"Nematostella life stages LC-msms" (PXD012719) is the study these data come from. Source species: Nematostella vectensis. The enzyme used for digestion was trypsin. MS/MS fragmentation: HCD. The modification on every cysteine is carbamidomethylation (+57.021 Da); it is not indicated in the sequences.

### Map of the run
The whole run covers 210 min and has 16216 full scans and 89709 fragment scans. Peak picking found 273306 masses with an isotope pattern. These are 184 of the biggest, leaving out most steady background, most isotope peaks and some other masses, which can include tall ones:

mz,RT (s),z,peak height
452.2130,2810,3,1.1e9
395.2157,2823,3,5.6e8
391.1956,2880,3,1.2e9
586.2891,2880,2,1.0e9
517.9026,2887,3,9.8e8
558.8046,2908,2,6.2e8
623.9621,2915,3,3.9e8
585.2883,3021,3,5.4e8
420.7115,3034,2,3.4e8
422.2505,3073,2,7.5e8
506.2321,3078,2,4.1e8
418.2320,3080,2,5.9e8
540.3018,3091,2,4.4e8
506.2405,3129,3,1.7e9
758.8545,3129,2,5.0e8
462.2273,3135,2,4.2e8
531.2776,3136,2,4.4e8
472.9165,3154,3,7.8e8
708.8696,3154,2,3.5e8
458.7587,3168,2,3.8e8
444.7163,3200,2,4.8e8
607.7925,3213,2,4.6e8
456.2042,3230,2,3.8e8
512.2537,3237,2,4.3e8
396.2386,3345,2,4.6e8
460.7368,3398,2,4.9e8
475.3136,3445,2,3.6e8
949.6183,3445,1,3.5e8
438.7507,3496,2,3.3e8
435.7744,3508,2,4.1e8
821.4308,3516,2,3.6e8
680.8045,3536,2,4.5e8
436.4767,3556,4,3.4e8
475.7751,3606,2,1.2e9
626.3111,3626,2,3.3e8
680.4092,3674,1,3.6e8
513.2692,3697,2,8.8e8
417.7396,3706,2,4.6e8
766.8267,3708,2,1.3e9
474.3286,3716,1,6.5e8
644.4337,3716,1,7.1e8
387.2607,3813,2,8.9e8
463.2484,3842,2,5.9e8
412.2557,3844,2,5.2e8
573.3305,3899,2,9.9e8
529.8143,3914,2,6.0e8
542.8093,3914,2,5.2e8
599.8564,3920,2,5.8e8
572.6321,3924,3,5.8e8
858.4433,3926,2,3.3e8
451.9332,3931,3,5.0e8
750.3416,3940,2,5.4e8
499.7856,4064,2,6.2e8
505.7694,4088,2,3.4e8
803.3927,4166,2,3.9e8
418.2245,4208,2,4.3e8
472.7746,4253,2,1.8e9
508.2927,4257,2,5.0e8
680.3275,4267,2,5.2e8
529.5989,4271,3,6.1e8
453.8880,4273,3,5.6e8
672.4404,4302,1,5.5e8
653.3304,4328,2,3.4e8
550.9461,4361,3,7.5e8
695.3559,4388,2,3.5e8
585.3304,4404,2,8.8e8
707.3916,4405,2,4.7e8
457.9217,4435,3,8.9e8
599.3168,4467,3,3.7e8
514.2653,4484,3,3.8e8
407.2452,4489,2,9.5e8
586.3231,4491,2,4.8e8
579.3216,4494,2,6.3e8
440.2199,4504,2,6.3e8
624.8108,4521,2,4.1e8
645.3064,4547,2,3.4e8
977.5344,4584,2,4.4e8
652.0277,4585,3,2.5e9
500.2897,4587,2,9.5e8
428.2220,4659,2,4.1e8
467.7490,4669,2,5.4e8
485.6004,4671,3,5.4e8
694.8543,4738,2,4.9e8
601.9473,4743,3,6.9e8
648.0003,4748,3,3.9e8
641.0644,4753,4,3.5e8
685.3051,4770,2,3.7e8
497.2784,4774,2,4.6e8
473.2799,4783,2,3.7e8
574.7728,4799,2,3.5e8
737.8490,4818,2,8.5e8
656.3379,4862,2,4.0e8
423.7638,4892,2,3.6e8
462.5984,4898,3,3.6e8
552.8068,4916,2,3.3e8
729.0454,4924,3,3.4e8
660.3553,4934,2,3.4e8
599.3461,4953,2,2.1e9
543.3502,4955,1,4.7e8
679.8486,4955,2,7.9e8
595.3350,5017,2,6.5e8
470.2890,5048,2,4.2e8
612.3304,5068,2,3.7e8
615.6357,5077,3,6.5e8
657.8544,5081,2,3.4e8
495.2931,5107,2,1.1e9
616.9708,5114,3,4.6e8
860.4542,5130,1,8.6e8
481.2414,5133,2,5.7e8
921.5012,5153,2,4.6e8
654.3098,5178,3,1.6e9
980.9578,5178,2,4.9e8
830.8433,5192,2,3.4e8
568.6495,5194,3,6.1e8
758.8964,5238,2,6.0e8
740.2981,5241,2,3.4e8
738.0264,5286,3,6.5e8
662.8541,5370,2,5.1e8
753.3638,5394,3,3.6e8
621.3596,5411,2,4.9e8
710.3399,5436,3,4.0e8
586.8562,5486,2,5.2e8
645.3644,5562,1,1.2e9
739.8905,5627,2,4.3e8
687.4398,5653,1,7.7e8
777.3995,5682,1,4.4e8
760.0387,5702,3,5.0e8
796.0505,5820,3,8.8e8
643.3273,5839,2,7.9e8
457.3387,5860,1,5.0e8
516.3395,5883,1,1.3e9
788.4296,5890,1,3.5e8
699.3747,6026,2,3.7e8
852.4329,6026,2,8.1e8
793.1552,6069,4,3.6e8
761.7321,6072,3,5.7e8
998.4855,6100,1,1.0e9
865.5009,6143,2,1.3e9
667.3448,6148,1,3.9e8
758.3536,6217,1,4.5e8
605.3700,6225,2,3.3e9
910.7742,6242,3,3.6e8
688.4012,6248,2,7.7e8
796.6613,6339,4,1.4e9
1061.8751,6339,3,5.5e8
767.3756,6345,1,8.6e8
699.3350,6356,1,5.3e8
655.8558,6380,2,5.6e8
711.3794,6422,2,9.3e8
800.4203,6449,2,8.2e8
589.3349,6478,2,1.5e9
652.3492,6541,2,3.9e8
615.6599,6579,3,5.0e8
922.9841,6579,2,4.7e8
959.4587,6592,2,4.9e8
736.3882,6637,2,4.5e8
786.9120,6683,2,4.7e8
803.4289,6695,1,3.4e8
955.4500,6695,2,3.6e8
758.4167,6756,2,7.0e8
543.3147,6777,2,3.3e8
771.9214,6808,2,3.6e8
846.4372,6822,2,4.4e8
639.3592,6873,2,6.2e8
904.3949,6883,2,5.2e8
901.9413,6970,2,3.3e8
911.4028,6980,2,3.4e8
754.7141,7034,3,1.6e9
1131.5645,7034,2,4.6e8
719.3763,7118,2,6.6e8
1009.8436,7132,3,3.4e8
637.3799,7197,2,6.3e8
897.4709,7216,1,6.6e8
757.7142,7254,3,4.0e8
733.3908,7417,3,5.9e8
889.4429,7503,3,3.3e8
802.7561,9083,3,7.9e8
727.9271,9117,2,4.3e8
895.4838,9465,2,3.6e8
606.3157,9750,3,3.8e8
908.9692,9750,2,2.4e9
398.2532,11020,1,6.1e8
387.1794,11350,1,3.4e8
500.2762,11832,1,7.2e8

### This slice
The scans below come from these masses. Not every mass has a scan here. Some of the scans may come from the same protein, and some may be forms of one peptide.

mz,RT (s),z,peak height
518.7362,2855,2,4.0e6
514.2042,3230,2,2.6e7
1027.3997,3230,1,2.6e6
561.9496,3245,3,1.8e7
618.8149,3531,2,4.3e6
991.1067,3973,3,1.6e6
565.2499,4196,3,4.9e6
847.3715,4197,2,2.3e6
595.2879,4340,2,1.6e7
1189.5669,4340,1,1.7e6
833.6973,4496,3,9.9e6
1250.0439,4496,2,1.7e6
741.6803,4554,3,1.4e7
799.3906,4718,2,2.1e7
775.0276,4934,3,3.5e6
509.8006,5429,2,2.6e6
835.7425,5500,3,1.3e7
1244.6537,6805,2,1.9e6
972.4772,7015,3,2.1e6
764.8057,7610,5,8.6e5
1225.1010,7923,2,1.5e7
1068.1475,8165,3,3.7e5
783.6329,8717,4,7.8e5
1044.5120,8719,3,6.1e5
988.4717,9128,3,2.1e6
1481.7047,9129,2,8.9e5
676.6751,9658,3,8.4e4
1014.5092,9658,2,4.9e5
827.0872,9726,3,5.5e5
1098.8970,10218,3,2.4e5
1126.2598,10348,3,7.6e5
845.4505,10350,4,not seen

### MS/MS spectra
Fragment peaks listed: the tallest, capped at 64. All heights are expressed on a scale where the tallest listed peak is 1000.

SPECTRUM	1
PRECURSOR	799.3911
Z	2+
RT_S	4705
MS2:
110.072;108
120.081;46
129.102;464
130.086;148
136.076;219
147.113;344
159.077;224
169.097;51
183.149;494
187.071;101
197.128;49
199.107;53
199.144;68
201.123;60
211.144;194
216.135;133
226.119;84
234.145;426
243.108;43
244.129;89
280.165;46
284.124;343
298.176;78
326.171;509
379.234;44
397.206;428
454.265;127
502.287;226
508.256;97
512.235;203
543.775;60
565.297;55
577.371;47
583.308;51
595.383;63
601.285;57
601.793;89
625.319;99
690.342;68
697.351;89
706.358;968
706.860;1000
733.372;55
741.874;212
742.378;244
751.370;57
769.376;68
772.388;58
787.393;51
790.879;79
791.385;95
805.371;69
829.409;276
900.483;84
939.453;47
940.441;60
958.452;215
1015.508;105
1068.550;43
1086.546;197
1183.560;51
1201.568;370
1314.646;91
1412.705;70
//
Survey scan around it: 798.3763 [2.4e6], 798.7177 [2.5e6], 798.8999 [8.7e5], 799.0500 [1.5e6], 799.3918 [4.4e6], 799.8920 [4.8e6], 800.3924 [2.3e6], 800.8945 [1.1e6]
Assignment: DAPIDKEGFLDYSK
Conf.: 99%
Protein: EF-hand domain-containing protein (NEMVEDRAFT_v1g240868, A7RUY1)
Peak assignments:
m/z 706.860: y_12^2+ 13C
m/z 706.358: y_12^2+
m/z 326.171: internal PID
m/z 183.149: internal PI-CO
m/z 129.102: y_1-H2O
m/z 397.206: b_4
m/z 234.145: y_2
m/z 1201.568: b_11
m/z 147.113: y_1
m/z 284.124: b_3
m/z 829.409: y_7
m/z 742.378: y_13^2+ 13C
m/z 159.077: a_2
m/z 136.076: immonium Y
m/z 958.452: y_8
m/z 741.874: y_13^2+
m/z 512.235: b_5
m/z 1086.546: b_10
m/z 211.144: internal PI
m/z 130.086: y_1-NH3
m/z 216.135: y_2-H2O
m/z 454.265: internal PIDK
m/z 187.071: b_2
m/z 625.319: y_5
m/z 791.385: p-NH3^2+ 13C
m/z 1314.646: y_11
m/z 697.351: y_12-H2O^2+
m/z 244.129: internal DK
m/z 790.879: p-NH3^2+
m/z 769.376: b_7
m/z 940.441: y_8-H2O
m/z 543.775: b_10^2+
m/z 772.388: y_6
m/z 601.285: b_11^2+
m/z 169.097: internal AP
m/z 1183.560: b_11-H2O
m/z 583.308: internal PIDKE
m/z 120.081: immonium F

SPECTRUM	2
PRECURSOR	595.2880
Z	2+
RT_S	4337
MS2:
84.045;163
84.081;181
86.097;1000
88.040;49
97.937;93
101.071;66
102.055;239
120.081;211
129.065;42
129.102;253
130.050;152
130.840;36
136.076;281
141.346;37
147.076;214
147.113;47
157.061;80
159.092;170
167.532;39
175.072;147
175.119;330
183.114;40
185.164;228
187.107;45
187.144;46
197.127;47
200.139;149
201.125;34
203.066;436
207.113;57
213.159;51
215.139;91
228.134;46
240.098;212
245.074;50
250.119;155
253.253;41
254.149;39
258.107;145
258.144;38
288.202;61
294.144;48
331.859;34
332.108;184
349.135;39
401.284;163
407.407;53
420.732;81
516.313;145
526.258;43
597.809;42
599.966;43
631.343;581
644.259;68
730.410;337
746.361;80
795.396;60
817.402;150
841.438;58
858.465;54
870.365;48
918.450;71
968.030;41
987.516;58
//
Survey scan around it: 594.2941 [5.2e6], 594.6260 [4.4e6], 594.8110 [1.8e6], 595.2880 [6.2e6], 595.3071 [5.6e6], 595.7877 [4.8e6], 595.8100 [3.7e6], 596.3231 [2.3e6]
Assignment: SDEQVDDILR
Conf.: 99%
Protein: EF-hand domain-containing protein (NEMVEDRAFT_v1g240868, A7RUY1)
Peak assignments:
m/z 86.097: immonium L/I
m/z 631.343: y_5
m/z 203.066: b_2
m/z 730.410: y_6
m/z 175.119: y_1
m/z 102.055: immonium E
m/z 240.098: internal EQ-H2O
m/z 332.108: b_3
m/z 401.284: y_3
m/z 84.045: immonium E-H2O
m/z 200.139: internal QV-CO
m/z 175.072: a_2
m/z 258.107: internal EQ
m/z 516.313: y_4
m/z 420.732: y_7-H2O^2+
m/z 101.071: immonium Q
m/z 288.202: y_2
m/z 841.438: y_7-NH3
m/z 987.516: y_8
m/z 858.465: y_7
m/z 245.074: internal DE
m/z 88.040: immonium D
m/z 228.134: internal QV

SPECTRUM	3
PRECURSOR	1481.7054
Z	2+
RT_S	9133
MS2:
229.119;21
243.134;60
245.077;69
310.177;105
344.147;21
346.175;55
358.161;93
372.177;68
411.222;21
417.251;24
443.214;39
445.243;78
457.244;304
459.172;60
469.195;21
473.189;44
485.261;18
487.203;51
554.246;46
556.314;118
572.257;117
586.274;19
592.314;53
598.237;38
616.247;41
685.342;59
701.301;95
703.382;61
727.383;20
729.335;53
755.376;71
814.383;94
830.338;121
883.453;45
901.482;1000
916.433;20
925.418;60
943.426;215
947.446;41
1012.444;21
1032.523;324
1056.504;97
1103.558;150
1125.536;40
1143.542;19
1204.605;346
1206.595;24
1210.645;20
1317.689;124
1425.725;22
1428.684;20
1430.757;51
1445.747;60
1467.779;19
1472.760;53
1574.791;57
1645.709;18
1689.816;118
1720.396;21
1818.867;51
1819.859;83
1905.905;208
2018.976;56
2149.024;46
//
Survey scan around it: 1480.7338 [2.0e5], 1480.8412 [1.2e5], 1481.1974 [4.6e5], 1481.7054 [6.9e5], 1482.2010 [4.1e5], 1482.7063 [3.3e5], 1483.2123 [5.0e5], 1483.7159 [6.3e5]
Assignment: IDVDELEELSEDEQITAMPTFVFYK picked at isotope +1
Conf.: 99%
Protein: Thioredoxin domain-containing protein (NEMVEDRAFT_v1g162401, A7RT76)
Peak assignments:
m/z 901.482: y_7
m/z 1204.605: y_10
m/z 1032.523: y_8
m/z 457.244: y_3
m/z 943.426: b_8
m/z 1905.905: y_16
m/z 1103.558: y_9
m/z 1317.689: y_11
m/z 1689.816: y_14
m/z 556.314: y_4
m/z 572.257: b_5
m/z 310.177: y_2
m/z 1056.504: b_9
m/z 814.383: b_7
m/z 358.161: internal DEL
m/z 1819.859: y_15 13C
m/z 445.243: internal PTFV
m/z 755.376: internal PTFVFY
m/z 245.077: internal DE
m/z 372.177: internal ELE
m/z 703.382: y_5
m/z 243.134: internal EL
m/z 925.418: b_8-H2O
m/z 459.172: internal DVDE
m/z 1445.747: y_12
m/z 685.342: b_6
m/z 1574.791: y_13
m/z 2018.976: y_17
m/z 346.175: internal PTF
m/z 592.314: internal PTFVF
m/z 1818.867: y_15
m/z 487.203: internal DELE
m/z 554.246: b_5-H2O
m/z 1125.536: b_10-H2O
m/z 443.214: b_4
m/z 344.147: internal VDE
m/z 229.119: b_2
m/z 1143.542: b_10
m/z 485.261: internal LEEL

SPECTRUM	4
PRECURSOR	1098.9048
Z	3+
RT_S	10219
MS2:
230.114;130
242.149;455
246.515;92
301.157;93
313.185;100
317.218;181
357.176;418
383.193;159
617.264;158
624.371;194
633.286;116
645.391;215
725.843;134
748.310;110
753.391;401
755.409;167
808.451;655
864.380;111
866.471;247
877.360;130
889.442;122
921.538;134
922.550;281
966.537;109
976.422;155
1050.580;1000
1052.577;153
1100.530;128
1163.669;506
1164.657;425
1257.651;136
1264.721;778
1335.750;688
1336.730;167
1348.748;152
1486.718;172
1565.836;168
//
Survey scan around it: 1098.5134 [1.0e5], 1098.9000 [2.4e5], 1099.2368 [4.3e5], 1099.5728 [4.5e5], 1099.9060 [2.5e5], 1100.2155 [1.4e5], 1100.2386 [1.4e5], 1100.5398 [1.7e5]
Assignment: LQDFEEDVKPLGDIMTQATIEIYNTIVAK
Conf.: 90%
Protein: Dynein axonemal heavy chain 2 (NEMVEDRAFT_v1g173194, A7SQG6)
Peak assignments:
m/z 1050.580: y_9
m/z 1264.721: y_11
m/z 1335.750: y_12
m/z 808.451: y_7
m/z 1163.669: y_10
m/z 242.149: b_2
m/z 357.176: b_3
m/z 645.391: y_6
m/z 317.218: y_3
m/z 383.193: internal PLGD
m/z 976.422: b_8
m/z 921.538: y_8
m/z 230.114: internal TQ
m/z 877.360: b_7
m/z 633.286: b_5

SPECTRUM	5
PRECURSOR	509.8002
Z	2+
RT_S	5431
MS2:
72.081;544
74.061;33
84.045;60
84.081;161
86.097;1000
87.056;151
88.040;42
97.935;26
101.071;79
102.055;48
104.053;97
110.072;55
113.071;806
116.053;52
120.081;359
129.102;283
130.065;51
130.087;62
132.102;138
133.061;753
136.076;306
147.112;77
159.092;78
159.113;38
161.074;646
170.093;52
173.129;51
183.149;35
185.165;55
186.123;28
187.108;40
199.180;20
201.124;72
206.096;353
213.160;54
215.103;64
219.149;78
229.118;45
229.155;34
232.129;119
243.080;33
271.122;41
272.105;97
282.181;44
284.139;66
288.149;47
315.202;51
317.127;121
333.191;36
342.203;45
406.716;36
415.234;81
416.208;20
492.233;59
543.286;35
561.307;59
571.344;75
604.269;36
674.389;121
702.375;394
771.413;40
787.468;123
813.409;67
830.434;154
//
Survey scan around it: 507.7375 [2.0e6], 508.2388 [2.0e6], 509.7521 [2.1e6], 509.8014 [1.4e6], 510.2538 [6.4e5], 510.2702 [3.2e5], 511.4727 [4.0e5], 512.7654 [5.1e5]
Assignment: FGKLDILVN
Conf.: 95%
Protein: Ketoreductase domain-containing protein (NEMVEDRAFT_v1g96329, A7RWS5)
Peak assignments:
m/z 86.097: immonium L/I
m/z 133.061: y_1
m/z 72.081: immonium V
m/z 120.081: immonium F
m/z 84.081: immonium K-NH3
m/z 87.056: immonium N
m/z 787.468: b_7
m/z 674.389: b_6
m/z 232.129: y_2
m/z 215.103: y_2-NH3
m/z 561.307: b_5
m/z 342.203: internal LDI
m/z 88.040: immonium D
m/z 333.191: b_3
m/z 543.286: b_5-H2O

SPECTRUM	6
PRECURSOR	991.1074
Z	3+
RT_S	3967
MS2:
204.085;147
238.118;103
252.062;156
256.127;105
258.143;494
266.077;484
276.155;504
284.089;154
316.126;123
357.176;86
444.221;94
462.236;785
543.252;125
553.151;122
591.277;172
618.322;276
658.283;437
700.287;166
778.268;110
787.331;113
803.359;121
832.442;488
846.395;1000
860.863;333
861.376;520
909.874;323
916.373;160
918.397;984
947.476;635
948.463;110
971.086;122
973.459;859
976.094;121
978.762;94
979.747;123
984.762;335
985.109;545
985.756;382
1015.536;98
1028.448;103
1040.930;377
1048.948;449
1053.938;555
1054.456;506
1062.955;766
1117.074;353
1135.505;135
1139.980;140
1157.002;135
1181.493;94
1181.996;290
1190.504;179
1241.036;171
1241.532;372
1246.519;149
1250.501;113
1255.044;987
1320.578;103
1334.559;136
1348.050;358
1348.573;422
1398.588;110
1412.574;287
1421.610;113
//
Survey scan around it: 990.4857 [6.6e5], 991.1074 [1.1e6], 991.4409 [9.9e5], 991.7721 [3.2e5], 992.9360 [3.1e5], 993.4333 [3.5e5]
Assignment: NSNRADEESFVAERDDTSTPGTEWEK picked at isotope +1
Conf.: 99%
Protein: Clathrin light chain (NEMVEDRAFT_v1g175828, A7SZR4)
Peak assignments:
m/z 846.395: y_7
m/z 1255.044: b_23^2+
m/z 918.397: b_16^2+
m/z 462.236: y_3
m/z 1062.955: b_19^2+
m/z 1053.938: b_19-H2O^2+
m/z 985.109: p-NH3^3+
m/z 861.376: y_15^2+
m/z 1054.456: b_19-NH3^2+
m/z 276.155: y_2
m/z 258.143: y_2-H2O
m/z 658.283: b_6
m/z 1348.573: y_12-NH3
m/z 1241.532: y_22-NH3^2+
m/z 984.762: p-H2O^3+
m/z 860.863: b_15^2+
m/z 909.874: b_16-NH3^2+
m/z 1181.996: b_22-NH3^2+
m/z 1412.574: b_25^2+
m/z 1190.504: b_22^2+
m/z 591.277: y_4
m/z 1241.036: y_22-H2O^2+
m/z 700.287: internal PGTEWE
m/z 916.373: b_8
m/z 1246.519: b_23-NH3^2+
m/z 1139.980: b_21^2+
m/z 1157.002: y_20^2+
m/z 1135.505: y_10
m/z 316.126: b_3
m/z 803.359: b_14^2+
m/z 787.331: b_7
m/z 256.127: internal TPG
m/z 238.118: internal TPG-H2O
m/z 1320.578: b_12
m/z 444.221: y_3-H2O
m/z 1181.493: b_22-H2O^2+
m/z 357.176: internal TPGT

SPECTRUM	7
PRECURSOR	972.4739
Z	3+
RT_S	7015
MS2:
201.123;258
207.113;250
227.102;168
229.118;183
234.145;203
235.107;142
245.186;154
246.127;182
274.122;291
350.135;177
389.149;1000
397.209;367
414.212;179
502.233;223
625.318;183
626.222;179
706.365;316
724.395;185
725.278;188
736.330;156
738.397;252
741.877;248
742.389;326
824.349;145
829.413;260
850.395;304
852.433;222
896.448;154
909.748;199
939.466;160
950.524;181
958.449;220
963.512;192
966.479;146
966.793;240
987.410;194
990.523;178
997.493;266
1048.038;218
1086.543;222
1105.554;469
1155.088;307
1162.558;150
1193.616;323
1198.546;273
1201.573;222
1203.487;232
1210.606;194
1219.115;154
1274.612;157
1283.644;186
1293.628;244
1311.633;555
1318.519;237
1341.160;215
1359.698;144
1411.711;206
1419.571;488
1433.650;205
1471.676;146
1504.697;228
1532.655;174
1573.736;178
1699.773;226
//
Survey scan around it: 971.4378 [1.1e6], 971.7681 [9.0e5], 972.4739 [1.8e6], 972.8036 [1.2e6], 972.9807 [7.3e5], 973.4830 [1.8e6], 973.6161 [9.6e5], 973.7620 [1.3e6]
Against scan 1, this peptide measures about 1317.63 Da heavier. Recurring here: that scan's y_2, y_5, y_7, y_8, y_12^2+ and y_13^2+. Moved by the same mass: that scan's b_2 to 1504.697 (b_13 here).
Assignment: FSDEQVDDILRDAPIDKEGFLDYSK
Conf.: 99%
Protein: EF-hand domain-containing protein (NEMVEDRAFT_v1g240868, A7RUY1)
Peak assignments:
m/z 1105.554: y_19^2+
m/z 397.209: y_3
m/z 706.365: y_12^2+
m/z 1155.088: y_20^2+
m/z 829.413: y_7
m/z 207.113: a_2
m/z 741.877: y_13^2+
m/z 966.793: p-NH3^3+
m/z 1504.697: b_13
m/z 1086.543: y_9
m/z 1201.573: y_10
m/z 958.449: y_8
m/z 1048.038: y_18^2+
m/z 1341.160: y_23^2+
m/z 1411.711: y_12
m/z 1433.650: b_12
m/z 234.145: y_2
m/z 1210.606: y_21-NH3^2+
m/z 1283.644: y_22^2+
m/z 625.318: y_5
m/z 990.523: y_17^2+
m/z 350.135: b_3
m/z 1274.612: y_22-H2O^2+
m/z 1219.115: y_21^2+
m/z 966.479: p-H2O^3+
m/z 235.107: b_2

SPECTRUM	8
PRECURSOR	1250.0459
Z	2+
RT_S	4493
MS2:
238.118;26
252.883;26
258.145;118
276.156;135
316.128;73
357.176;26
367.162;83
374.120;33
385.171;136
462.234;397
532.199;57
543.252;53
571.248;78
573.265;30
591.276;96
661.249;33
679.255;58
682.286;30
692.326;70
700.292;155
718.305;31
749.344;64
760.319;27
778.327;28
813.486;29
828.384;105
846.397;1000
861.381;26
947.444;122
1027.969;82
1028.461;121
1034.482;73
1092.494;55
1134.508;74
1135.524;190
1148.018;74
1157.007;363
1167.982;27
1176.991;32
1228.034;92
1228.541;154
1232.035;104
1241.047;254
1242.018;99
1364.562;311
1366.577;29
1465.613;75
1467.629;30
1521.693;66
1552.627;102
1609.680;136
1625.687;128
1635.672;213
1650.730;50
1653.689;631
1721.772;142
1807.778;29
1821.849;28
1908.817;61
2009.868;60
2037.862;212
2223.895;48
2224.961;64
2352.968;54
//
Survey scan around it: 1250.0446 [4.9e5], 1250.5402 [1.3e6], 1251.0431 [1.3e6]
Assignment: ADEESFVAERDDTSTPGTEWEK
Conf.: 99%
Protein: Clathrin light chain (NEMVEDRAFT_v1g175828, A7SZR4)
Peak assignments:
m/z 846.397: y_7
m/z 1653.689: b_15
m/z 462.234: y_3
m/z 1157.007: y_20^2+
m/z 1364.562: b_12
m/z 1241.047: p-H2O^2+
m/z 1635.672: b_15-H2O
m/z 2037.862: b_19
m/z 1135.524: y_10
m/z 700.292: internal PGTEWE
m/z 1721.772: y_15
m/z 385.171: internal PGTE
m/z 276.156: y_2
m/z 1625.687: a_15
m/z 947.444: y_8
m/z 258.145: y_2-H2O
m/z 828.384: y_7-H2O
m/z 1552.627: b_14
m/z 591.276: y_4
m/z 1027.969: y_18^2+
m/z 571.248: internal PGTEW
m/z 1465.613: b_13
m/z 1134.508: b_10
m/z 1148.018: y_20-H2O^2+
m/z 1034.482: y_9
m/z 316.128: internal EW
m/z 692.326: y_5
m/z 1521.693: y_13
m/z 749.344: y_6
m/z 1908.817: b_18
m/z 2009.868: a_19
m/z 679.255: b_6
m/z 532.199: b_5
m/z 1092.494: y_19^2+
m/z 2352.968: b_21
m/z 1650.730: y_14
m/z 2223.895: b_20
m/z 374.120: internal DEE
m/z 661.249: b_6-H2O
m/z 1176.991: b_21^2+
m/z 573.265: y_4-H2O
m/z 1807.778: b_17
m/z 778.327: b_7
m/z 760.319: b_7-H2O
m/z 1167.982: b_21-H2O^2+
m/z 357.176: internal TPGT
m/z 861.381: y_15^2+

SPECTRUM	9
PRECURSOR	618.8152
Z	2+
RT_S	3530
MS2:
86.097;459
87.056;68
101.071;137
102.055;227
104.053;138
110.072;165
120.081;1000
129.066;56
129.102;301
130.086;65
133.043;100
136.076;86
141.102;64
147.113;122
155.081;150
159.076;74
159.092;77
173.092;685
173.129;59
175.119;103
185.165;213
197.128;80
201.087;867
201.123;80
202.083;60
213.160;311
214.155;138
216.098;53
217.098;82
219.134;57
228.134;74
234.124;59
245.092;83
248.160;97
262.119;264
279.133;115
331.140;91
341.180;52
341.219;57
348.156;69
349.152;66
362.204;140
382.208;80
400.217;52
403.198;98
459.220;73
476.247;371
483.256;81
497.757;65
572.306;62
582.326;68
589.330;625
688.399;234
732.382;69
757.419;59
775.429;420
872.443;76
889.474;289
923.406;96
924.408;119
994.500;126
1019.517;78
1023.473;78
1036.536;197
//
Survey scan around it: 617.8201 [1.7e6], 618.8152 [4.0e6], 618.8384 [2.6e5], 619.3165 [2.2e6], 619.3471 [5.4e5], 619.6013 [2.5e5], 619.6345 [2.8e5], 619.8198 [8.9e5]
Assignment: AEFNSVINNTK
Conf.: 99%
Protein: Thioredoxin domain-containing protein (NEMVEDRAFT_v1g162401, A7RT76)
Peak assignments:
m/z 120.081: immonium F
m/z 201.087: b_2
m/z 173.092: a_2
m/z 589.330: y_5
m/z 86.097: immonium L/I
m/z 775.429: y_7
m/z 476.247: y_4
m/z 213.160: internal VI
m/z 129.102: y_1-H2O
m/z 889.474: y_8
m/z 262.119: internal FN
m/z 688.399: y_6
m/z 102.055: immonium E
m/z 185.165: internal VI-CO
m/z 1036.536: y_9
m/z 362.204: y_3
m/z 147.113: y_1
m/z 248.160: y_2
m/z 331.140: internal FNS-H2O
m/z 1019.517: y_9-NH3
m/z 872.443: y_8-NH3
m/z 228.134: internal IN
m/z 459.220: y_4-NH3
m/z 348.156: b_3
m/z 87.056: immonium N
m/z 349.152: internal FNS
m/z 130.086: y_1-NH3
m/z 572.306: y_5-NH3
m/z 202.083: internal NS
m/z 757.419: y_7-H2O
m/z 234.124: internal FN-CO
m/z 216.098: internal NT

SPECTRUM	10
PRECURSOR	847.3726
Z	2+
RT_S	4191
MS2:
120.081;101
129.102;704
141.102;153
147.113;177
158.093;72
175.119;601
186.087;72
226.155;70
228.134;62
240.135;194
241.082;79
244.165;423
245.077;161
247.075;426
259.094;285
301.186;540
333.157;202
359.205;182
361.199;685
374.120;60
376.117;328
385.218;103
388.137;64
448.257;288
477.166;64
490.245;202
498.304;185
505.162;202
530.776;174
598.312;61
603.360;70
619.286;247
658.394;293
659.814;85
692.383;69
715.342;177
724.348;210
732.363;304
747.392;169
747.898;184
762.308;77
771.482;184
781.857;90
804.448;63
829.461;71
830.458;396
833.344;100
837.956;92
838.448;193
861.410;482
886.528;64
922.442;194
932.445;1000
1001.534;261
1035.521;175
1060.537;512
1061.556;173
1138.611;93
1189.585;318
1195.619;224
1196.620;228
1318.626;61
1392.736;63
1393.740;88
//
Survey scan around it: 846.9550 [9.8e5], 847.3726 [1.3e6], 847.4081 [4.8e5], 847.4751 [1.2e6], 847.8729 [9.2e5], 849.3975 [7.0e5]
Assignment: MDEEEKAEIEEWR
Conf.: 99%
Protein: Clathrin light chain (NEMVEDRAFT_v1g175828, A7SZR4)
Peak assignments:
m/z 932.445: y_7
m/z 361.199: y_2
m/z 175.119: y_1
m/z 1060.537: y_8
m/z 861.410: y_6
m/z 247.075: b_2
m/z 376.117: b_3
m/z 1189.585: y_9
m/z 732.363: y_5
m/z 259.094: internal EE
m/z 619.286: y_4
m/z 724.348: y_11^2+
m/z 505.162: b_4
m/z 490.245: y_3
m/z 715.342: y_5-NH3
m/z 530.776: y_8^2+
m/z 245.077: internal DE
m/z 833.344: b_7
m/z 781.857: y_12^2+
m/z 659.814: y_10^2+
m/z 241.082: internal EE-H2O
m/z 762.308: b_6
m/z 158.093: y_1-NH3
m/z 477.166: a_4
m/z 388.137: internal EEE
m/z 1318.626: y_10
m/z 374.120: internal DEE

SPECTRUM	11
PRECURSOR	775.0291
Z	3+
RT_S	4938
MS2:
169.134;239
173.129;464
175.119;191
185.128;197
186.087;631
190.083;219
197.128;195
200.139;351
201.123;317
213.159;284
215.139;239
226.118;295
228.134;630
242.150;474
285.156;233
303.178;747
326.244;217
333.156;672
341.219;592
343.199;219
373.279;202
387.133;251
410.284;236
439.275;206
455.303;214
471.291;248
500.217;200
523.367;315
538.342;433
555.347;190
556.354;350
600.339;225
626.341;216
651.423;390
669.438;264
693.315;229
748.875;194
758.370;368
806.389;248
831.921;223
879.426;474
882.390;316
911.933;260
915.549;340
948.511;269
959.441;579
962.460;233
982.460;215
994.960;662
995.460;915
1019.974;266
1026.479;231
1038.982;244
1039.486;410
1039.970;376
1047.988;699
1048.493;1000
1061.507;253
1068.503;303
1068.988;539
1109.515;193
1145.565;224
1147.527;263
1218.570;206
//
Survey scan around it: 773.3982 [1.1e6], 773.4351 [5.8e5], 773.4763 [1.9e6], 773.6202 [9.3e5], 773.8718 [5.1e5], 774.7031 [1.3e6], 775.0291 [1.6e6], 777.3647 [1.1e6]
Assignment: NAFACFDEDGNGRIHEDLLK picked at isotope +2
Conf.: 90%
Protein: EF-hand domain-containing protein (NEMVEDRAFT_v1g240868, A7RUY1)
Peak assignments:
m/z 995.460: y_17^2+ 13C
m/z 333.156: b_3
m/z 994.960: y_17^2+
m/z 186.087: b_2
m/z 959.441: y_16^2+
m/z 879.426: y_15^2+
m/z 1068.503: y_18^2+
m/z 626.341: y_11^2+
m/z 373.279: y_3

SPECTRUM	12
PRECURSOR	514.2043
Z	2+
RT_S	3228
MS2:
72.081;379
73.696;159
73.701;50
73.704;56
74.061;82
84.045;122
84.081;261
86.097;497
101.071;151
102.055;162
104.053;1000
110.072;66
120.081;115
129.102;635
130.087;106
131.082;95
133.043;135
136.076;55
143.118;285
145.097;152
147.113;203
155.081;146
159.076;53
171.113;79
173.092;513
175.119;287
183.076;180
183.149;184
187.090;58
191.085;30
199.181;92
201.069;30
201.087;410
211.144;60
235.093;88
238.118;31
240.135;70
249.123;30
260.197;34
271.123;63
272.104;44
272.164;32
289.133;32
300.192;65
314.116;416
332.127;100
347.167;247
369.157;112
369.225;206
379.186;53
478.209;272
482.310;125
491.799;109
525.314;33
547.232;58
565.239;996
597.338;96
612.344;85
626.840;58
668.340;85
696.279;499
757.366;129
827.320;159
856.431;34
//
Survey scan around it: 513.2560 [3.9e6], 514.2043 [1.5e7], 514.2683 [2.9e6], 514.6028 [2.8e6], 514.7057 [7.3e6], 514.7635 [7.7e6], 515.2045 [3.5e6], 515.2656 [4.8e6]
Assignment: EAMMSMGDR
Conf.: 99%
Protein: EF-hand domain-containing protein (NEMVEDRAFT_v1g240868, A7RUY1)
Peak assignments:
m/z 104.053: immonium M
m/z 565.239: y_5
m/z 173.092: a_2
m/z 696.279: y_6
m/z 314.116: b_3-H2O
m/z 201.087: b_2
m/z 175.119: y_1
m/z 478.209: y_4
m/z 347.167: y_3
m/z 183.076: b_2-H2O
m/z 102.055: a_1
m/z 827.320: y_7
m/z 84.045: immonium E-H2O
m/z 332.127: b_3
m/z 547.232: y_5-H2O
Likely co-fragmented peptide: TAVCDIPPR (2+), giving y_3 369.225, y_4 482.310, y_5 597.338, y_6 757.366, y_7 856.431

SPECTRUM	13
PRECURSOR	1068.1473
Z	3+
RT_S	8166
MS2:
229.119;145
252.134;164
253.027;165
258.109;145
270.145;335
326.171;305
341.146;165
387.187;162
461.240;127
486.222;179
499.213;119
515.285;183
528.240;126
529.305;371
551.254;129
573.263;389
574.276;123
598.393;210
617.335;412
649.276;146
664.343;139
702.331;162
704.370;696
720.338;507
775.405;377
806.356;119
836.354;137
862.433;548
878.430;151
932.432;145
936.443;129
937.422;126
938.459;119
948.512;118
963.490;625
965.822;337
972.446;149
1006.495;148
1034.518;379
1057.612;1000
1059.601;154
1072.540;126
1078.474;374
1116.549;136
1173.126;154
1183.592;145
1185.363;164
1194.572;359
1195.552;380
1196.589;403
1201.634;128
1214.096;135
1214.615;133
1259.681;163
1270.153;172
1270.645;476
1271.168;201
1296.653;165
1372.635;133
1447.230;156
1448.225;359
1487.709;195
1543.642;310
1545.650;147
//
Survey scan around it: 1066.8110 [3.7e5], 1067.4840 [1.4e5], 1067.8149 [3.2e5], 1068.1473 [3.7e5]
Assignment: unidentified

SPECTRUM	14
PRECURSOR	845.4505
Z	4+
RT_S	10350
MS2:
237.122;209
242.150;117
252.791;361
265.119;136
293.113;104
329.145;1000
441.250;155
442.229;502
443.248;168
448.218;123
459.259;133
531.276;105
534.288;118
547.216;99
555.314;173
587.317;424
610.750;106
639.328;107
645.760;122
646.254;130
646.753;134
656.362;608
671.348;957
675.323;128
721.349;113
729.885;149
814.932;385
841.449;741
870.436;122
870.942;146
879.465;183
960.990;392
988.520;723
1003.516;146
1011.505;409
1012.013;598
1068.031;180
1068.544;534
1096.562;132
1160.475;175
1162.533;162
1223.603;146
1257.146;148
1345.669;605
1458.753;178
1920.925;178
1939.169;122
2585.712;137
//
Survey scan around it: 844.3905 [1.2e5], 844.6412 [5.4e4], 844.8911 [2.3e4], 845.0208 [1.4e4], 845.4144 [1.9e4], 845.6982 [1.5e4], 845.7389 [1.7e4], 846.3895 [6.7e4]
Assignment: NVDLLTPLFTQLTYEGLIDELFGIHNTTAK picked at isotope +2
Conf.: 90%
Protein: Vacuolar protein sorting-associated protein 33A (NEMVEDRAFT_v1g95934, A7RWL2)
Peak assignments:
m/z 329.145: b_3
m/z 671.348: y_6
m/z 841.449: y_8
m/z 988.520: y_9
m/z 656.362: b_6
m/z 1345.669: y_12
m/z 1012.013: y_18^2+ 13C
m/z 442.229: b_4
m/z 587.317: internal PLFTQ
m/z 1011.505: y_18^2+
m/z 960.990: y_17^2+
m/z 814.932: y_15^2+
m/z 237.122: internal TY-CO
m/z 879.465: y_16^2+
m/z 1458.753: y_13
m/z 555.314: b_5
m/z 443.248: internal DLLT
m/z 729.885: y_13^2+
m/z 870.942: y_16-NH3^2+
m/z 265.119: internal TY
m/z 459.259: internal TPLF
m/z 870.436: y_16-H2O^2+
m/z 534.288: y_5
m/z 242.150: internal QL
m/z 639.328: b_6-NH3
m/z 293.113: internal YE

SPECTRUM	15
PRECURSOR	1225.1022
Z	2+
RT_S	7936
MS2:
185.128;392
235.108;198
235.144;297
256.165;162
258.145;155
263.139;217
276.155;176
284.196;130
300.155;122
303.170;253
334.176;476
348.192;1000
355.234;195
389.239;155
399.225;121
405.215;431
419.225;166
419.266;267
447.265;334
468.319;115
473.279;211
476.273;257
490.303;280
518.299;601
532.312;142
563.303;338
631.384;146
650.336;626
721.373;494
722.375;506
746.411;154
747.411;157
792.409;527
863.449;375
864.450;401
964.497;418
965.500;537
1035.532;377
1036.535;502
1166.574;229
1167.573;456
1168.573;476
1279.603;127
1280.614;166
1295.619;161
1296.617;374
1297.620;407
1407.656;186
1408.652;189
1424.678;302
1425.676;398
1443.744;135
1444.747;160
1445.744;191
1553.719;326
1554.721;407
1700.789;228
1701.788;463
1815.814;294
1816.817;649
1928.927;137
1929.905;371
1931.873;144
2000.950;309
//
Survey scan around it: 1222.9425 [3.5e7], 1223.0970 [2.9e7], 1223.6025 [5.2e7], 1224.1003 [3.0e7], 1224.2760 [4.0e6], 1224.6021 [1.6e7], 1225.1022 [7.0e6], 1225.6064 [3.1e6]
Assignment: no confident match

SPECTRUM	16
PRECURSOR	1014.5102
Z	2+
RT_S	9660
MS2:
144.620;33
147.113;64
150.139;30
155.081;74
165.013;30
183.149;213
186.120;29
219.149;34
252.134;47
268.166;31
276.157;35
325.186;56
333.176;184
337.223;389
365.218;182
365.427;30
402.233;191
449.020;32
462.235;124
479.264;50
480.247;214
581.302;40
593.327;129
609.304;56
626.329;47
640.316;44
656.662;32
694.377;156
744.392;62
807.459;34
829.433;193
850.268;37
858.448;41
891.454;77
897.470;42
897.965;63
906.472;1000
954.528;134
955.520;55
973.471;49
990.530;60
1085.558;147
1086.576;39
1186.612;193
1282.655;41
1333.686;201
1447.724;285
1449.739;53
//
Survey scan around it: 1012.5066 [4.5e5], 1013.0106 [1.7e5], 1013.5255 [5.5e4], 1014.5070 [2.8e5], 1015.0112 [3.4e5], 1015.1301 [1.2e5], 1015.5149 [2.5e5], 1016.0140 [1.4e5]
Assignment: ESPGPINFTMFLTLFGEK
Conf.: 99%
Protein: EF-hand domain-containing protein (NEMVEDRAFT_v1g240868, A7RUY1)
Peak assignments:
m/z 906.472: y_16^2+
m/z 1447.724: y_12
m/z 480.247: y_4
m/z 1333.686: y_11
m/z 829.433: y_14^2+
m/z 1186.612: y_10
m/z 333.176: y_3
m/z 365.218: internal PGPI
m/z 694.377: y_6
m/z 1085.558: y_9
m/z 954.528: y_8
m/z 593.327: y_5
m/z 462.235: y_4-H2O
m/z 155.081: internal PG
m/z 147.113: y_1
m/z 897.965: y_16-NH3^2+
m/z 325.186: internal PIN
m/z 479.264: internal PGPIN
m/z 626.329: internal PGPINF
m/z 252.134: internal PGP
m/z 897.470: y_16-H2O^2+
m/z 276.157: y_2
m/z 807.459: y_7
m/z 268.166: internal GPI

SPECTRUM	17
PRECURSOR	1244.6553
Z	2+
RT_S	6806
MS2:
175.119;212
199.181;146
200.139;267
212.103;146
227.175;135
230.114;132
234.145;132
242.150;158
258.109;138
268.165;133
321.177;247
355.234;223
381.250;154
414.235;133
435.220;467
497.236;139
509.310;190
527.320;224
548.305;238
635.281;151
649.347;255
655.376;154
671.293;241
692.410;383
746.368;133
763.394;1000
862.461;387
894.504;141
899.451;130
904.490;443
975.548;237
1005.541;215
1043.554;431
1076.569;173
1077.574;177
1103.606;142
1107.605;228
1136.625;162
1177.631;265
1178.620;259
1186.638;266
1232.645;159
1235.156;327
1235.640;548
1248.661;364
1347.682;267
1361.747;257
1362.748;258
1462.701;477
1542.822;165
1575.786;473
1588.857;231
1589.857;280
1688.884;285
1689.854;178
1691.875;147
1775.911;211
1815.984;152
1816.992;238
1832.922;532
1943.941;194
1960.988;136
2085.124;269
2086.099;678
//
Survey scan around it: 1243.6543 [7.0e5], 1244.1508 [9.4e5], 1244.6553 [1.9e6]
Assignment: LLQTAQGSLLDDEQLVNTLNSSK picked at isotope +1
Conf.: 99%
Protein: Dynein axonemal heavy chain 2 (NEMVEDRAFT_v1g173194, A7SQG6)
Peak assignments:
m/z 763.394: y_7
m/z 1235.640: p-NH3^2+
m/z 1832.922: y_17
m/z 1462.701: y_13
m/z 1575.786: y_14
m/z 435.220: y_4
m/z 862.461: y_8
m/z 1235.156: p-H2O^2+
m/z 1688.884: y_15
m/z 1347.682: y_12
m/z 649.347: y_6
m/z 321.177: y_3
m/z 548.305: y_5
m/z 975.548: y_9
m/z 527.320: b_5
m/z 355.234: b_3
m/z 1775.911: y_16
m/z 1943.941: y_18-NH3
m/z 509.310: b_5-H2O
m/z 1232.645: y_11
m/z 242.150: internal LQ
m/z 655.376: b_6
m/z 212.103: internal QT-H2O
m/z 199.181: a_2
m/z 1103.606: y_10
m/z 894.504: b_9-H2O
m/z 258.109: internal EQ
m/z 1960.988: y_18
m/z 227.175: b_2
m/z 746.368: y_7-NH3
m/z 414.235: internal LQTA
m/z 230.114: internal QT
m/z 234.145: y_2

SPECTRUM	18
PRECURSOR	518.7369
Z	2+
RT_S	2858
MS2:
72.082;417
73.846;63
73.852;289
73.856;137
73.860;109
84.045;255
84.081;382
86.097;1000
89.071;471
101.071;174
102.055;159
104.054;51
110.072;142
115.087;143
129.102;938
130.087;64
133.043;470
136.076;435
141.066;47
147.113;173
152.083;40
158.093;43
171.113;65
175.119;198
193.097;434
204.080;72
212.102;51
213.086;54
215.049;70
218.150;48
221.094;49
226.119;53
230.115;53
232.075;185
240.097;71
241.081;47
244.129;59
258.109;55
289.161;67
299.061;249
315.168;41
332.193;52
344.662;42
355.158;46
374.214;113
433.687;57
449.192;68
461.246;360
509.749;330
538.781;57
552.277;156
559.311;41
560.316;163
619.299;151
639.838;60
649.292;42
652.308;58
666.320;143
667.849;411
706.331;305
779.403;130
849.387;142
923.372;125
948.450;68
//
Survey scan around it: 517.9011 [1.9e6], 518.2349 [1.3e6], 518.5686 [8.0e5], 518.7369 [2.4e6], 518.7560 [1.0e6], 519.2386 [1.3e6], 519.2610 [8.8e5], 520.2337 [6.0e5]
Assignment: LGCSVACGGR
Conf.: 99%
Protein: Ketoreductase domain-containing protein (NEMVEDRAFT_v1g96329, A7RWS5)
Peak assignments:
m/z 86.097: immonium L/I
m/z 133.043: immonium C(cam)
m/z 72.082: immonium V
m/z 706.331: y_7
m/z 175.119: y_1
m/z 619.299: y_6
m/z 923.372: y_9
m/z 449.192: y_4
m/z 289.161: y_3
m/z 171.113: b_2
m/z 433.687: y_8^2+
m/z 158.093: y_1-NH3
m/z 344.662: y_7-H2O^2+
Likely co-fragmented peptide: ACEDKVCEVSGAAR (3+), giving b_2 232.075, y_4 374.214, y_5 461.246, y_6 560.316, y_8 849.387, y_9 948.450

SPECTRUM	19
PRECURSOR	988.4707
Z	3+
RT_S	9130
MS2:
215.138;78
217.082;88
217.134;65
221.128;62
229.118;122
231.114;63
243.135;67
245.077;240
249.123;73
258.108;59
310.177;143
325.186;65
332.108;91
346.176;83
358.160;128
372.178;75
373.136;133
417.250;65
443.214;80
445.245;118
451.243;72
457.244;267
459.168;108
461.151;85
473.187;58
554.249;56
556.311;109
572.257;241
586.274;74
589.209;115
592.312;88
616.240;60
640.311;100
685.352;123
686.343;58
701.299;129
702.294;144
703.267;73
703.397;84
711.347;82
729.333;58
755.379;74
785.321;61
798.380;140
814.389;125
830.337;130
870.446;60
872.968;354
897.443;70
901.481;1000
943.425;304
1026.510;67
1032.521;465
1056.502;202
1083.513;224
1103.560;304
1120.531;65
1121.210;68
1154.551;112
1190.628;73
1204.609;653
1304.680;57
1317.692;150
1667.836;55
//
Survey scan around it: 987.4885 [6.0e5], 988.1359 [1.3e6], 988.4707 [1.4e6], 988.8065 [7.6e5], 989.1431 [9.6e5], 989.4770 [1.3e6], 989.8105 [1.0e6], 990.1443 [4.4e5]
Assignment: IDVDELEELSEDEQITAMPTFVFYK picked at isotope +2
Conf.: 98%
Protein: Thioredoxin domain-containing protein (NEMVEDRAFT_v1g162401, A7RT76)
Peak assignments:
m/z 901.481: y_7
m/z 1204.609: y_10
m/z 1032.521: y_8
m/z 1103.560: y_9
m/z 943.425: b_8
m/z 457.244: y_3
m/z 572.257: b_5
m/z 245.077: internal DE
m/z 1056.502: b_9
m/z 1317.692: y_11
m/z 310.177: y_2
m/z 373.136: internal DEQ
m/z 358.160: internal DEL
m/z 814.389: b_7
m/z 229.118: b_2
m/z 445.245: internal PTFV
m/z 556.311: y_4
m/z 332.108: internal SED
m/z 217.082: internal SE
m/z 592.312: internal PTFVF
m/z 461.151: internal SEDE
m/z 346.176: internal PTF
m/z 443.214: b_4
m/z 215.138: internal IT
m/z 372.178: internal ELE
m/z 755.379: internal PTFVFY
m/z 249.123: internal TF
m/z 451.243: y_7^2+
m/z 243.135: internal EL
m/z 231.114: internal TF-H2O
m/z 221.128: internal TF-CO
m/z 258.108: internal EQ
m/z 554.249: b_5-H2O

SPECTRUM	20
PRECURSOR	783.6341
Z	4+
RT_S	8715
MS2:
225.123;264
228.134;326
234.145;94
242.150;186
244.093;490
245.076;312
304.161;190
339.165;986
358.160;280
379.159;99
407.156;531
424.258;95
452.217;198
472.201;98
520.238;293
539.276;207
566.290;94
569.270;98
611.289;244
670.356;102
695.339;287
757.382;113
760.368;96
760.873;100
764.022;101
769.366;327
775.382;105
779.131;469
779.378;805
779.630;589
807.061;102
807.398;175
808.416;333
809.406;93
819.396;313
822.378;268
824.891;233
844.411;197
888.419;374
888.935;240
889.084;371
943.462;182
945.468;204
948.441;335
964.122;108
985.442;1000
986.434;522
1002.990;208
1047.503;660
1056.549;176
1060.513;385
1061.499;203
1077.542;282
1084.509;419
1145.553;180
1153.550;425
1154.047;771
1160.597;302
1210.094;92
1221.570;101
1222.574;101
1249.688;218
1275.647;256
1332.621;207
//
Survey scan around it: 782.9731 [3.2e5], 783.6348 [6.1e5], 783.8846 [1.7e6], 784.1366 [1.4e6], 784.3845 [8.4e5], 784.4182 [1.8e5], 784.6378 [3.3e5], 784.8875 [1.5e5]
Assignment: QINLDEIWDDLKEGIQHVYNQQSMSK
Conf.: 99%
Protein: Cullin-1 (NEMVEDRAFT_v1g189228, A7SFF7)
Peak assignments:
m/z 985.442: y_8
m/z 339.165: b_3-NH3
m/z 779.378: p-NH3^4+
m/z 1154.047: y_19^2+ 13C
m/z 779.630: p-NH3^4+ 13C
m/z 779.131: p-H2O^4+
m/z 1153.550: y_19^2+
m/z 1084.509: y_9
m/z 1060.513: y_18^2+
m/z 888.419: y_22^3+
m/z 808.416: b_7-H2O
m/z 769.366: y_19^3+
m/z 228.134: internal IN
m/z 245.076: internal DE
m/z 695.339: b_6-H2O
m/z 358.160: internal LDE
m/z 822.378: y_7
m/z 225.123: b_2-NH3
m/z 611.289: y_10^2+
m/z 888.935: y_15^2+
m/z 824.891: y_14^2+
m/z 1002.990: y_17^2+
m/z 452.217: y_4
m/z 242.150: b_2
m/z 807.398: y_20^3+ 13C
m/z 964.122: y_24^3+
m/z 807.061: y_20^3+
m/z 1222.574: y_10 13C
m/z 1221.570: y_10
m/z 760.873: y_13^2+ 13C
m/z 472.201: internal NLDE
m/z 760.368: y_13^2+
m/z 234.145: y_2
m/z 566.290: b_5-H2O
m/z 809.406: b_7-NH3
m/z 1210.094: y_20^2+

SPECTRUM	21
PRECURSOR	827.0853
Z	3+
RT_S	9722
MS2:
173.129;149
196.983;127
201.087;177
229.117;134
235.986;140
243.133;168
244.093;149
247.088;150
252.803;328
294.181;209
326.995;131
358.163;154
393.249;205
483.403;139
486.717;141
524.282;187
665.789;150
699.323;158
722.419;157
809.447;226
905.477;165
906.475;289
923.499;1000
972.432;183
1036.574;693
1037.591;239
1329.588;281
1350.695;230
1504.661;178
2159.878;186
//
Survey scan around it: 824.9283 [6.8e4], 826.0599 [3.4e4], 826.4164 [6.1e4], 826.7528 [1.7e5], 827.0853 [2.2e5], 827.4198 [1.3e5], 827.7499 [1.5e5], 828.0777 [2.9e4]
Assignment: SSKNPEEAELEDILNSVMVVFK picked at isotope +1
Conf.: 90%
Protein: Cullin-1 (NEMVEDRAFT_v1g189228, A7SFF7)
Peak assignments:
m/z 923.499: y_8
m/z 1036.574: y_9
m/z 906.475: y_8-NH3
m/z 1329.588: b_12
m/z 809.447: y_7
m/z 294.181: y_2
m/z 393.249: y_3
m/z 972.432: b_9
m/z 201.087: internal EA
m/z 243.133: internal EL
m/z 905.477: y_8-H2O
m/z 722.419: y_6
m/z 358.163: internal LED
m/z 486.717: b_9^2+
m/z 229.117: internal DI

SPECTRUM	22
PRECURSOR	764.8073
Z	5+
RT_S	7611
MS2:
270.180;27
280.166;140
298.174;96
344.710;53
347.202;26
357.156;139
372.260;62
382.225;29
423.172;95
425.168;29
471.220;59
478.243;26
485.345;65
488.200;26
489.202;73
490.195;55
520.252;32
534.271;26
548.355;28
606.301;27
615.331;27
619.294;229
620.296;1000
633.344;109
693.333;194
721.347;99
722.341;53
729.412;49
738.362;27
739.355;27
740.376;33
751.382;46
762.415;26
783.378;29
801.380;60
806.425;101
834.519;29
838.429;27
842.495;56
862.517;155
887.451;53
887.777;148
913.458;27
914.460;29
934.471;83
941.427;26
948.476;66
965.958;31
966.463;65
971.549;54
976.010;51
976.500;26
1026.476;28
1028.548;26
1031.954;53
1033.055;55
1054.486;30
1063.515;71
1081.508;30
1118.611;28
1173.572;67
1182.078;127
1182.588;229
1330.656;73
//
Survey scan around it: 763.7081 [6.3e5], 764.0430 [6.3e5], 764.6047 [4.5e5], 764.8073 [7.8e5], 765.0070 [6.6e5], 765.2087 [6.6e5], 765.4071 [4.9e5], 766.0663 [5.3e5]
Assignment: HILIATGGVPSLPSIPGFEHGITSDGFFELEDLPKK picked at isotope +1
Conf.: 90%
Protein: Glutathione reductase (NEMVEDRAFT_v1g164144, A7RYC0)
Peak assignments:
m/z 1182.588: y_21^2+ 13C
m/z 862.517: b_9
m/z 280.166: internal PSL-H2O
m/z 1182.078: y_21^2+
m/z 633.344: y_10^2+
m/z 298.174: internal PSL
m/z 1330.656: y_24^2+
m/z 1173.572: y_21-NH3^2+
m/z 485.345: y_4
m/z 372.260: y_3
m/z 842.495: y_7
m/z 971.549: y_8
m/z 887.451: y_24^3+
m/z 344.710: b_7-H2O^2+
m/z 729.412: y_6
m/z 834.519: a_9
m/z 382.225: b_8^2+
m/z 1118.611: y_9
m/z 548.355: b_5

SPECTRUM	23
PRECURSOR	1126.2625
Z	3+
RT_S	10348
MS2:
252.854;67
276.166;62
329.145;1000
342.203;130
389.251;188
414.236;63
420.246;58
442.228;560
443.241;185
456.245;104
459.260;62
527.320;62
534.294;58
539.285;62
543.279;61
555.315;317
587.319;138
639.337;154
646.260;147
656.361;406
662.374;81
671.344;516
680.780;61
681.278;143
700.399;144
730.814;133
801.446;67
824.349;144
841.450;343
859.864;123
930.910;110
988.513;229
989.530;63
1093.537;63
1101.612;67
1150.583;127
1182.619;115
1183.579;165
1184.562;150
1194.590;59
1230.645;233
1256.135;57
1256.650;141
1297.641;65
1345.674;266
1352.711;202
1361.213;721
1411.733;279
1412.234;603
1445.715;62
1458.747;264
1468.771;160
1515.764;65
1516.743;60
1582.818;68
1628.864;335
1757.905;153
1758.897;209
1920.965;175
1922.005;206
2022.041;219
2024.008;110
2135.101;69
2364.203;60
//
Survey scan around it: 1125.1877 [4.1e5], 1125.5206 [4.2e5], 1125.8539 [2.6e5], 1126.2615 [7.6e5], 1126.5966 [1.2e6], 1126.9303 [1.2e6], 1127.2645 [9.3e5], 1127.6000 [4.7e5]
Assignment: NVDLLTPLFTQLTYEGLIDELFGIHNTTAK
Conf.: 99%
Protein: Vacuolar protein sorting-associated protein 33A (NEMVEDRAFT_v1g95934, A7RWL2)
Peak assignments:
m/z 329.145: b_3
m/z 1361.213: y_24^2+
m/z 1412.234: y_25^2+ 13C
m/z 442.228: b_4
m/z 671.344: y_6
m/z 656.361: b_6
m/z 841.450: y_8
m/z 1628.864: y_15
m/z 555.315: b_5
m/z 1411.733: y_25^2+
m/z 1345.674: y_12
m/z 1458.747: y_13
m/z 1230.645: y_11
m/z 988.513: y_9
m/z 2022.041: y_18
m/z 1758.897: y_16 13C
m/z 1352.711: y_24-NH3^2+
m/z 1920.965: y_17
m/z 639.337: b_6-NH3
m/z 1757.905: y_16
m/z 700.399: internal PLFTQL
m/z 587.319: internal PLFTQ
m/z 342.203: internal DLL
m/z 1182.619: y_21^2+
m/z 2135.101: y_19
m/z 1101.612: y_10
m/z 414.236: a_4
m/z 459.260: internal TPLF
m/z 527.320: a_5
m/z 2364.203: y_21
m/z 420.246: y_4
m/z 534.294: y_5
m/z 1256.135: y_22^2+

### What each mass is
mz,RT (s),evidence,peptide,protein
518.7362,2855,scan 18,LGCSVACGGR,Ketoreductase domain-containing protein (A7RWS5)
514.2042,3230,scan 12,EAMMSMGDR,EF-hand domain-containing protein (A7RUY1)
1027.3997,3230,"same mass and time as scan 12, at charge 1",EAMMSMGDR,EF-hand domain-containing protein (A7RUY1)
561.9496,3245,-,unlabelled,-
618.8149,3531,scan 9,AEFNSVINNTK,Thioredoxin domain-containing protein (A7RT76)
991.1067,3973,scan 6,NSNRADEESFVAERDDTSTPGTEWEK picked at isotope +1,Clathrin light chain (A7SZR4)
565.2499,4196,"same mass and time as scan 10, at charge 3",MDEEEKAEIEEWR,Clathrin light chain (A7SZR4)
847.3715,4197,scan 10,MDEEEKAEIEEWR,Clathrin light chain (A7SZR4)
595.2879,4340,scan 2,SDEQVDDILR,EF-hand domain-containing protein (A7RUY1)
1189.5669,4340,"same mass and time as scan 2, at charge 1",SDEQVDDILR,EF-hand domain-containing protein (A7RUY1)
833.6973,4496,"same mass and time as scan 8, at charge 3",ADEESFVAERDDTSTPGTEWEK,Clathrin light chain (A7SZR4)
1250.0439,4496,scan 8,ADEESFVAERDDTSTPGTEWEK,Clathrin light chain (A7SZR4)
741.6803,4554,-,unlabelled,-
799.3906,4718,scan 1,DAPIDKEGFLDYSK,EF-hand domain-containing protein (A7RUY1)
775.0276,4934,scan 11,NAFACFDEDGNGRIHEDLLK picked at isotope +2,EF-hand domain-containing protein (A7RUY1)
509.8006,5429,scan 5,FGKLDILVN,Ketoreductase domain-containing protein (A7RWS5)
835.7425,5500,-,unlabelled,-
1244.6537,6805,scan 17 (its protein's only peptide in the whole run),LLQTAQGSLLDDEQLVNTLNSSK picked at isotope +1,Dynein axonemal heavy chain 2 (A7SQG6) (rests on one peptide)
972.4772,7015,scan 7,FSDEQVDDILRDAPIDKEGFLDYSK,EF-hand domain-containing protein (A7RUY1)
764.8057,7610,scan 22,HILIATGGVPSLPSIPGFEHGITSDGFFELEDLPKK picked at isotope +1,Glutathione reductase (A7RYC0)
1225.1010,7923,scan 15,unlabelled,-
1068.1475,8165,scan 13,unlabelled,-
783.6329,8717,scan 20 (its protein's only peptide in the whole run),QINLDEIWDDLKEGIQHVYNQQSMSK,Cullin-1 (A7SFF7) (rests on one peptide)
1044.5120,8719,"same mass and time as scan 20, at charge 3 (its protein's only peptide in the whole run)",QINLDEIWDDLKEGIQHVYNQQSMSK,Cullin-1 (A7SFF7) (rests on one peptide)
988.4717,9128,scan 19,IDVDELEELSEDEQITAMPTFVFYK picked at isotope +2,Thioredoxin domain-containing protein (A7RT76)
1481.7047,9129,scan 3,IDVDELEELSEDEQITAMPTFVFYK picked at isotope +1,Thioredoxin domain-containing protein (A7RT76)
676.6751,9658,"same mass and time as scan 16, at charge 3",ESPGPINFTMFLTLFGEK,EF-hand domain-containing protein (A7RUY1)
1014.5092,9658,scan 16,ESPGPINFTMFLTLFGEK,EF-hand domain-containing protein (A7RUY1)
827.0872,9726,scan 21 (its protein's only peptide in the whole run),SSKNPEEAELEDILNSVMVVFK picked at isotope +1,Cullin-1 (A7SFF7) (rests on one peptide)
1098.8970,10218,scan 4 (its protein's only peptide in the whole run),LQDFEEDVKPLGDIMTQATIEIYNTIVAK,Dynein axonemal heavy chain 2 (A7SQG6) (rests on one peptide)
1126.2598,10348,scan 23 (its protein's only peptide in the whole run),NVDLLTPLFTQLTYEGLIDELFGIHNTTAK,Vacuolar protein sorting-associated protein 33A (A7RWL2) (rests on one peptide)
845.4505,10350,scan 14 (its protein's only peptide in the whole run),NVDLLTPLFTQLTYEGLIDELFGIHNTTAK picked at isotope +2,Vacuolar protein sorting-associated protein 33A (A7RWL2) (rests on one peptide)

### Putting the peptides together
- Scans 1, 2, 7, 11, 12 and 16: 6 peptides of EF-hand domain-containing protein (NEMVEDRAFT_v1g240868, A7RUY1). These scans cover residues 75-92 and 104-157 of its 171 residues.
- Scans 3, 9 and 19: 2 peptides of Thioredoxin domain-containing protein (NEMVEDRAFT_v1g162401, A7RT76). These scans cover residues 19-29 and 68-92 of its 116 residues.
- Scans 4 and 17: 2 peptides of Dynein axonemal heavy chain 2 (NEMVEDRAFT_v1g173194, A7SQG6). These scans cover residues 2395-2423 and 3378-3400 of its 3955 residues.
- Scans 5 and 18: 2 peptides of Ketoreductase domain-containing protein (NEMVEDRAFT_v1g96329, A7RWS5). These scans cover residues 22-31 and 76-84 of its 252 residues.
- Scans 6, 8 and 10: 3 peptides of Clathrin light chain (NEMVEDRAFT_v1g175828, A7SZR4). These scans cover residues 102-114 and 137-162 of its 198 residues.
- Scans 20 and 21: 2 peptides of Cullin-1 (NEMVEDRAFT_v1g189228, A7SFF7). These scans cover residues 13-38 and 429-450 of its 769 residues.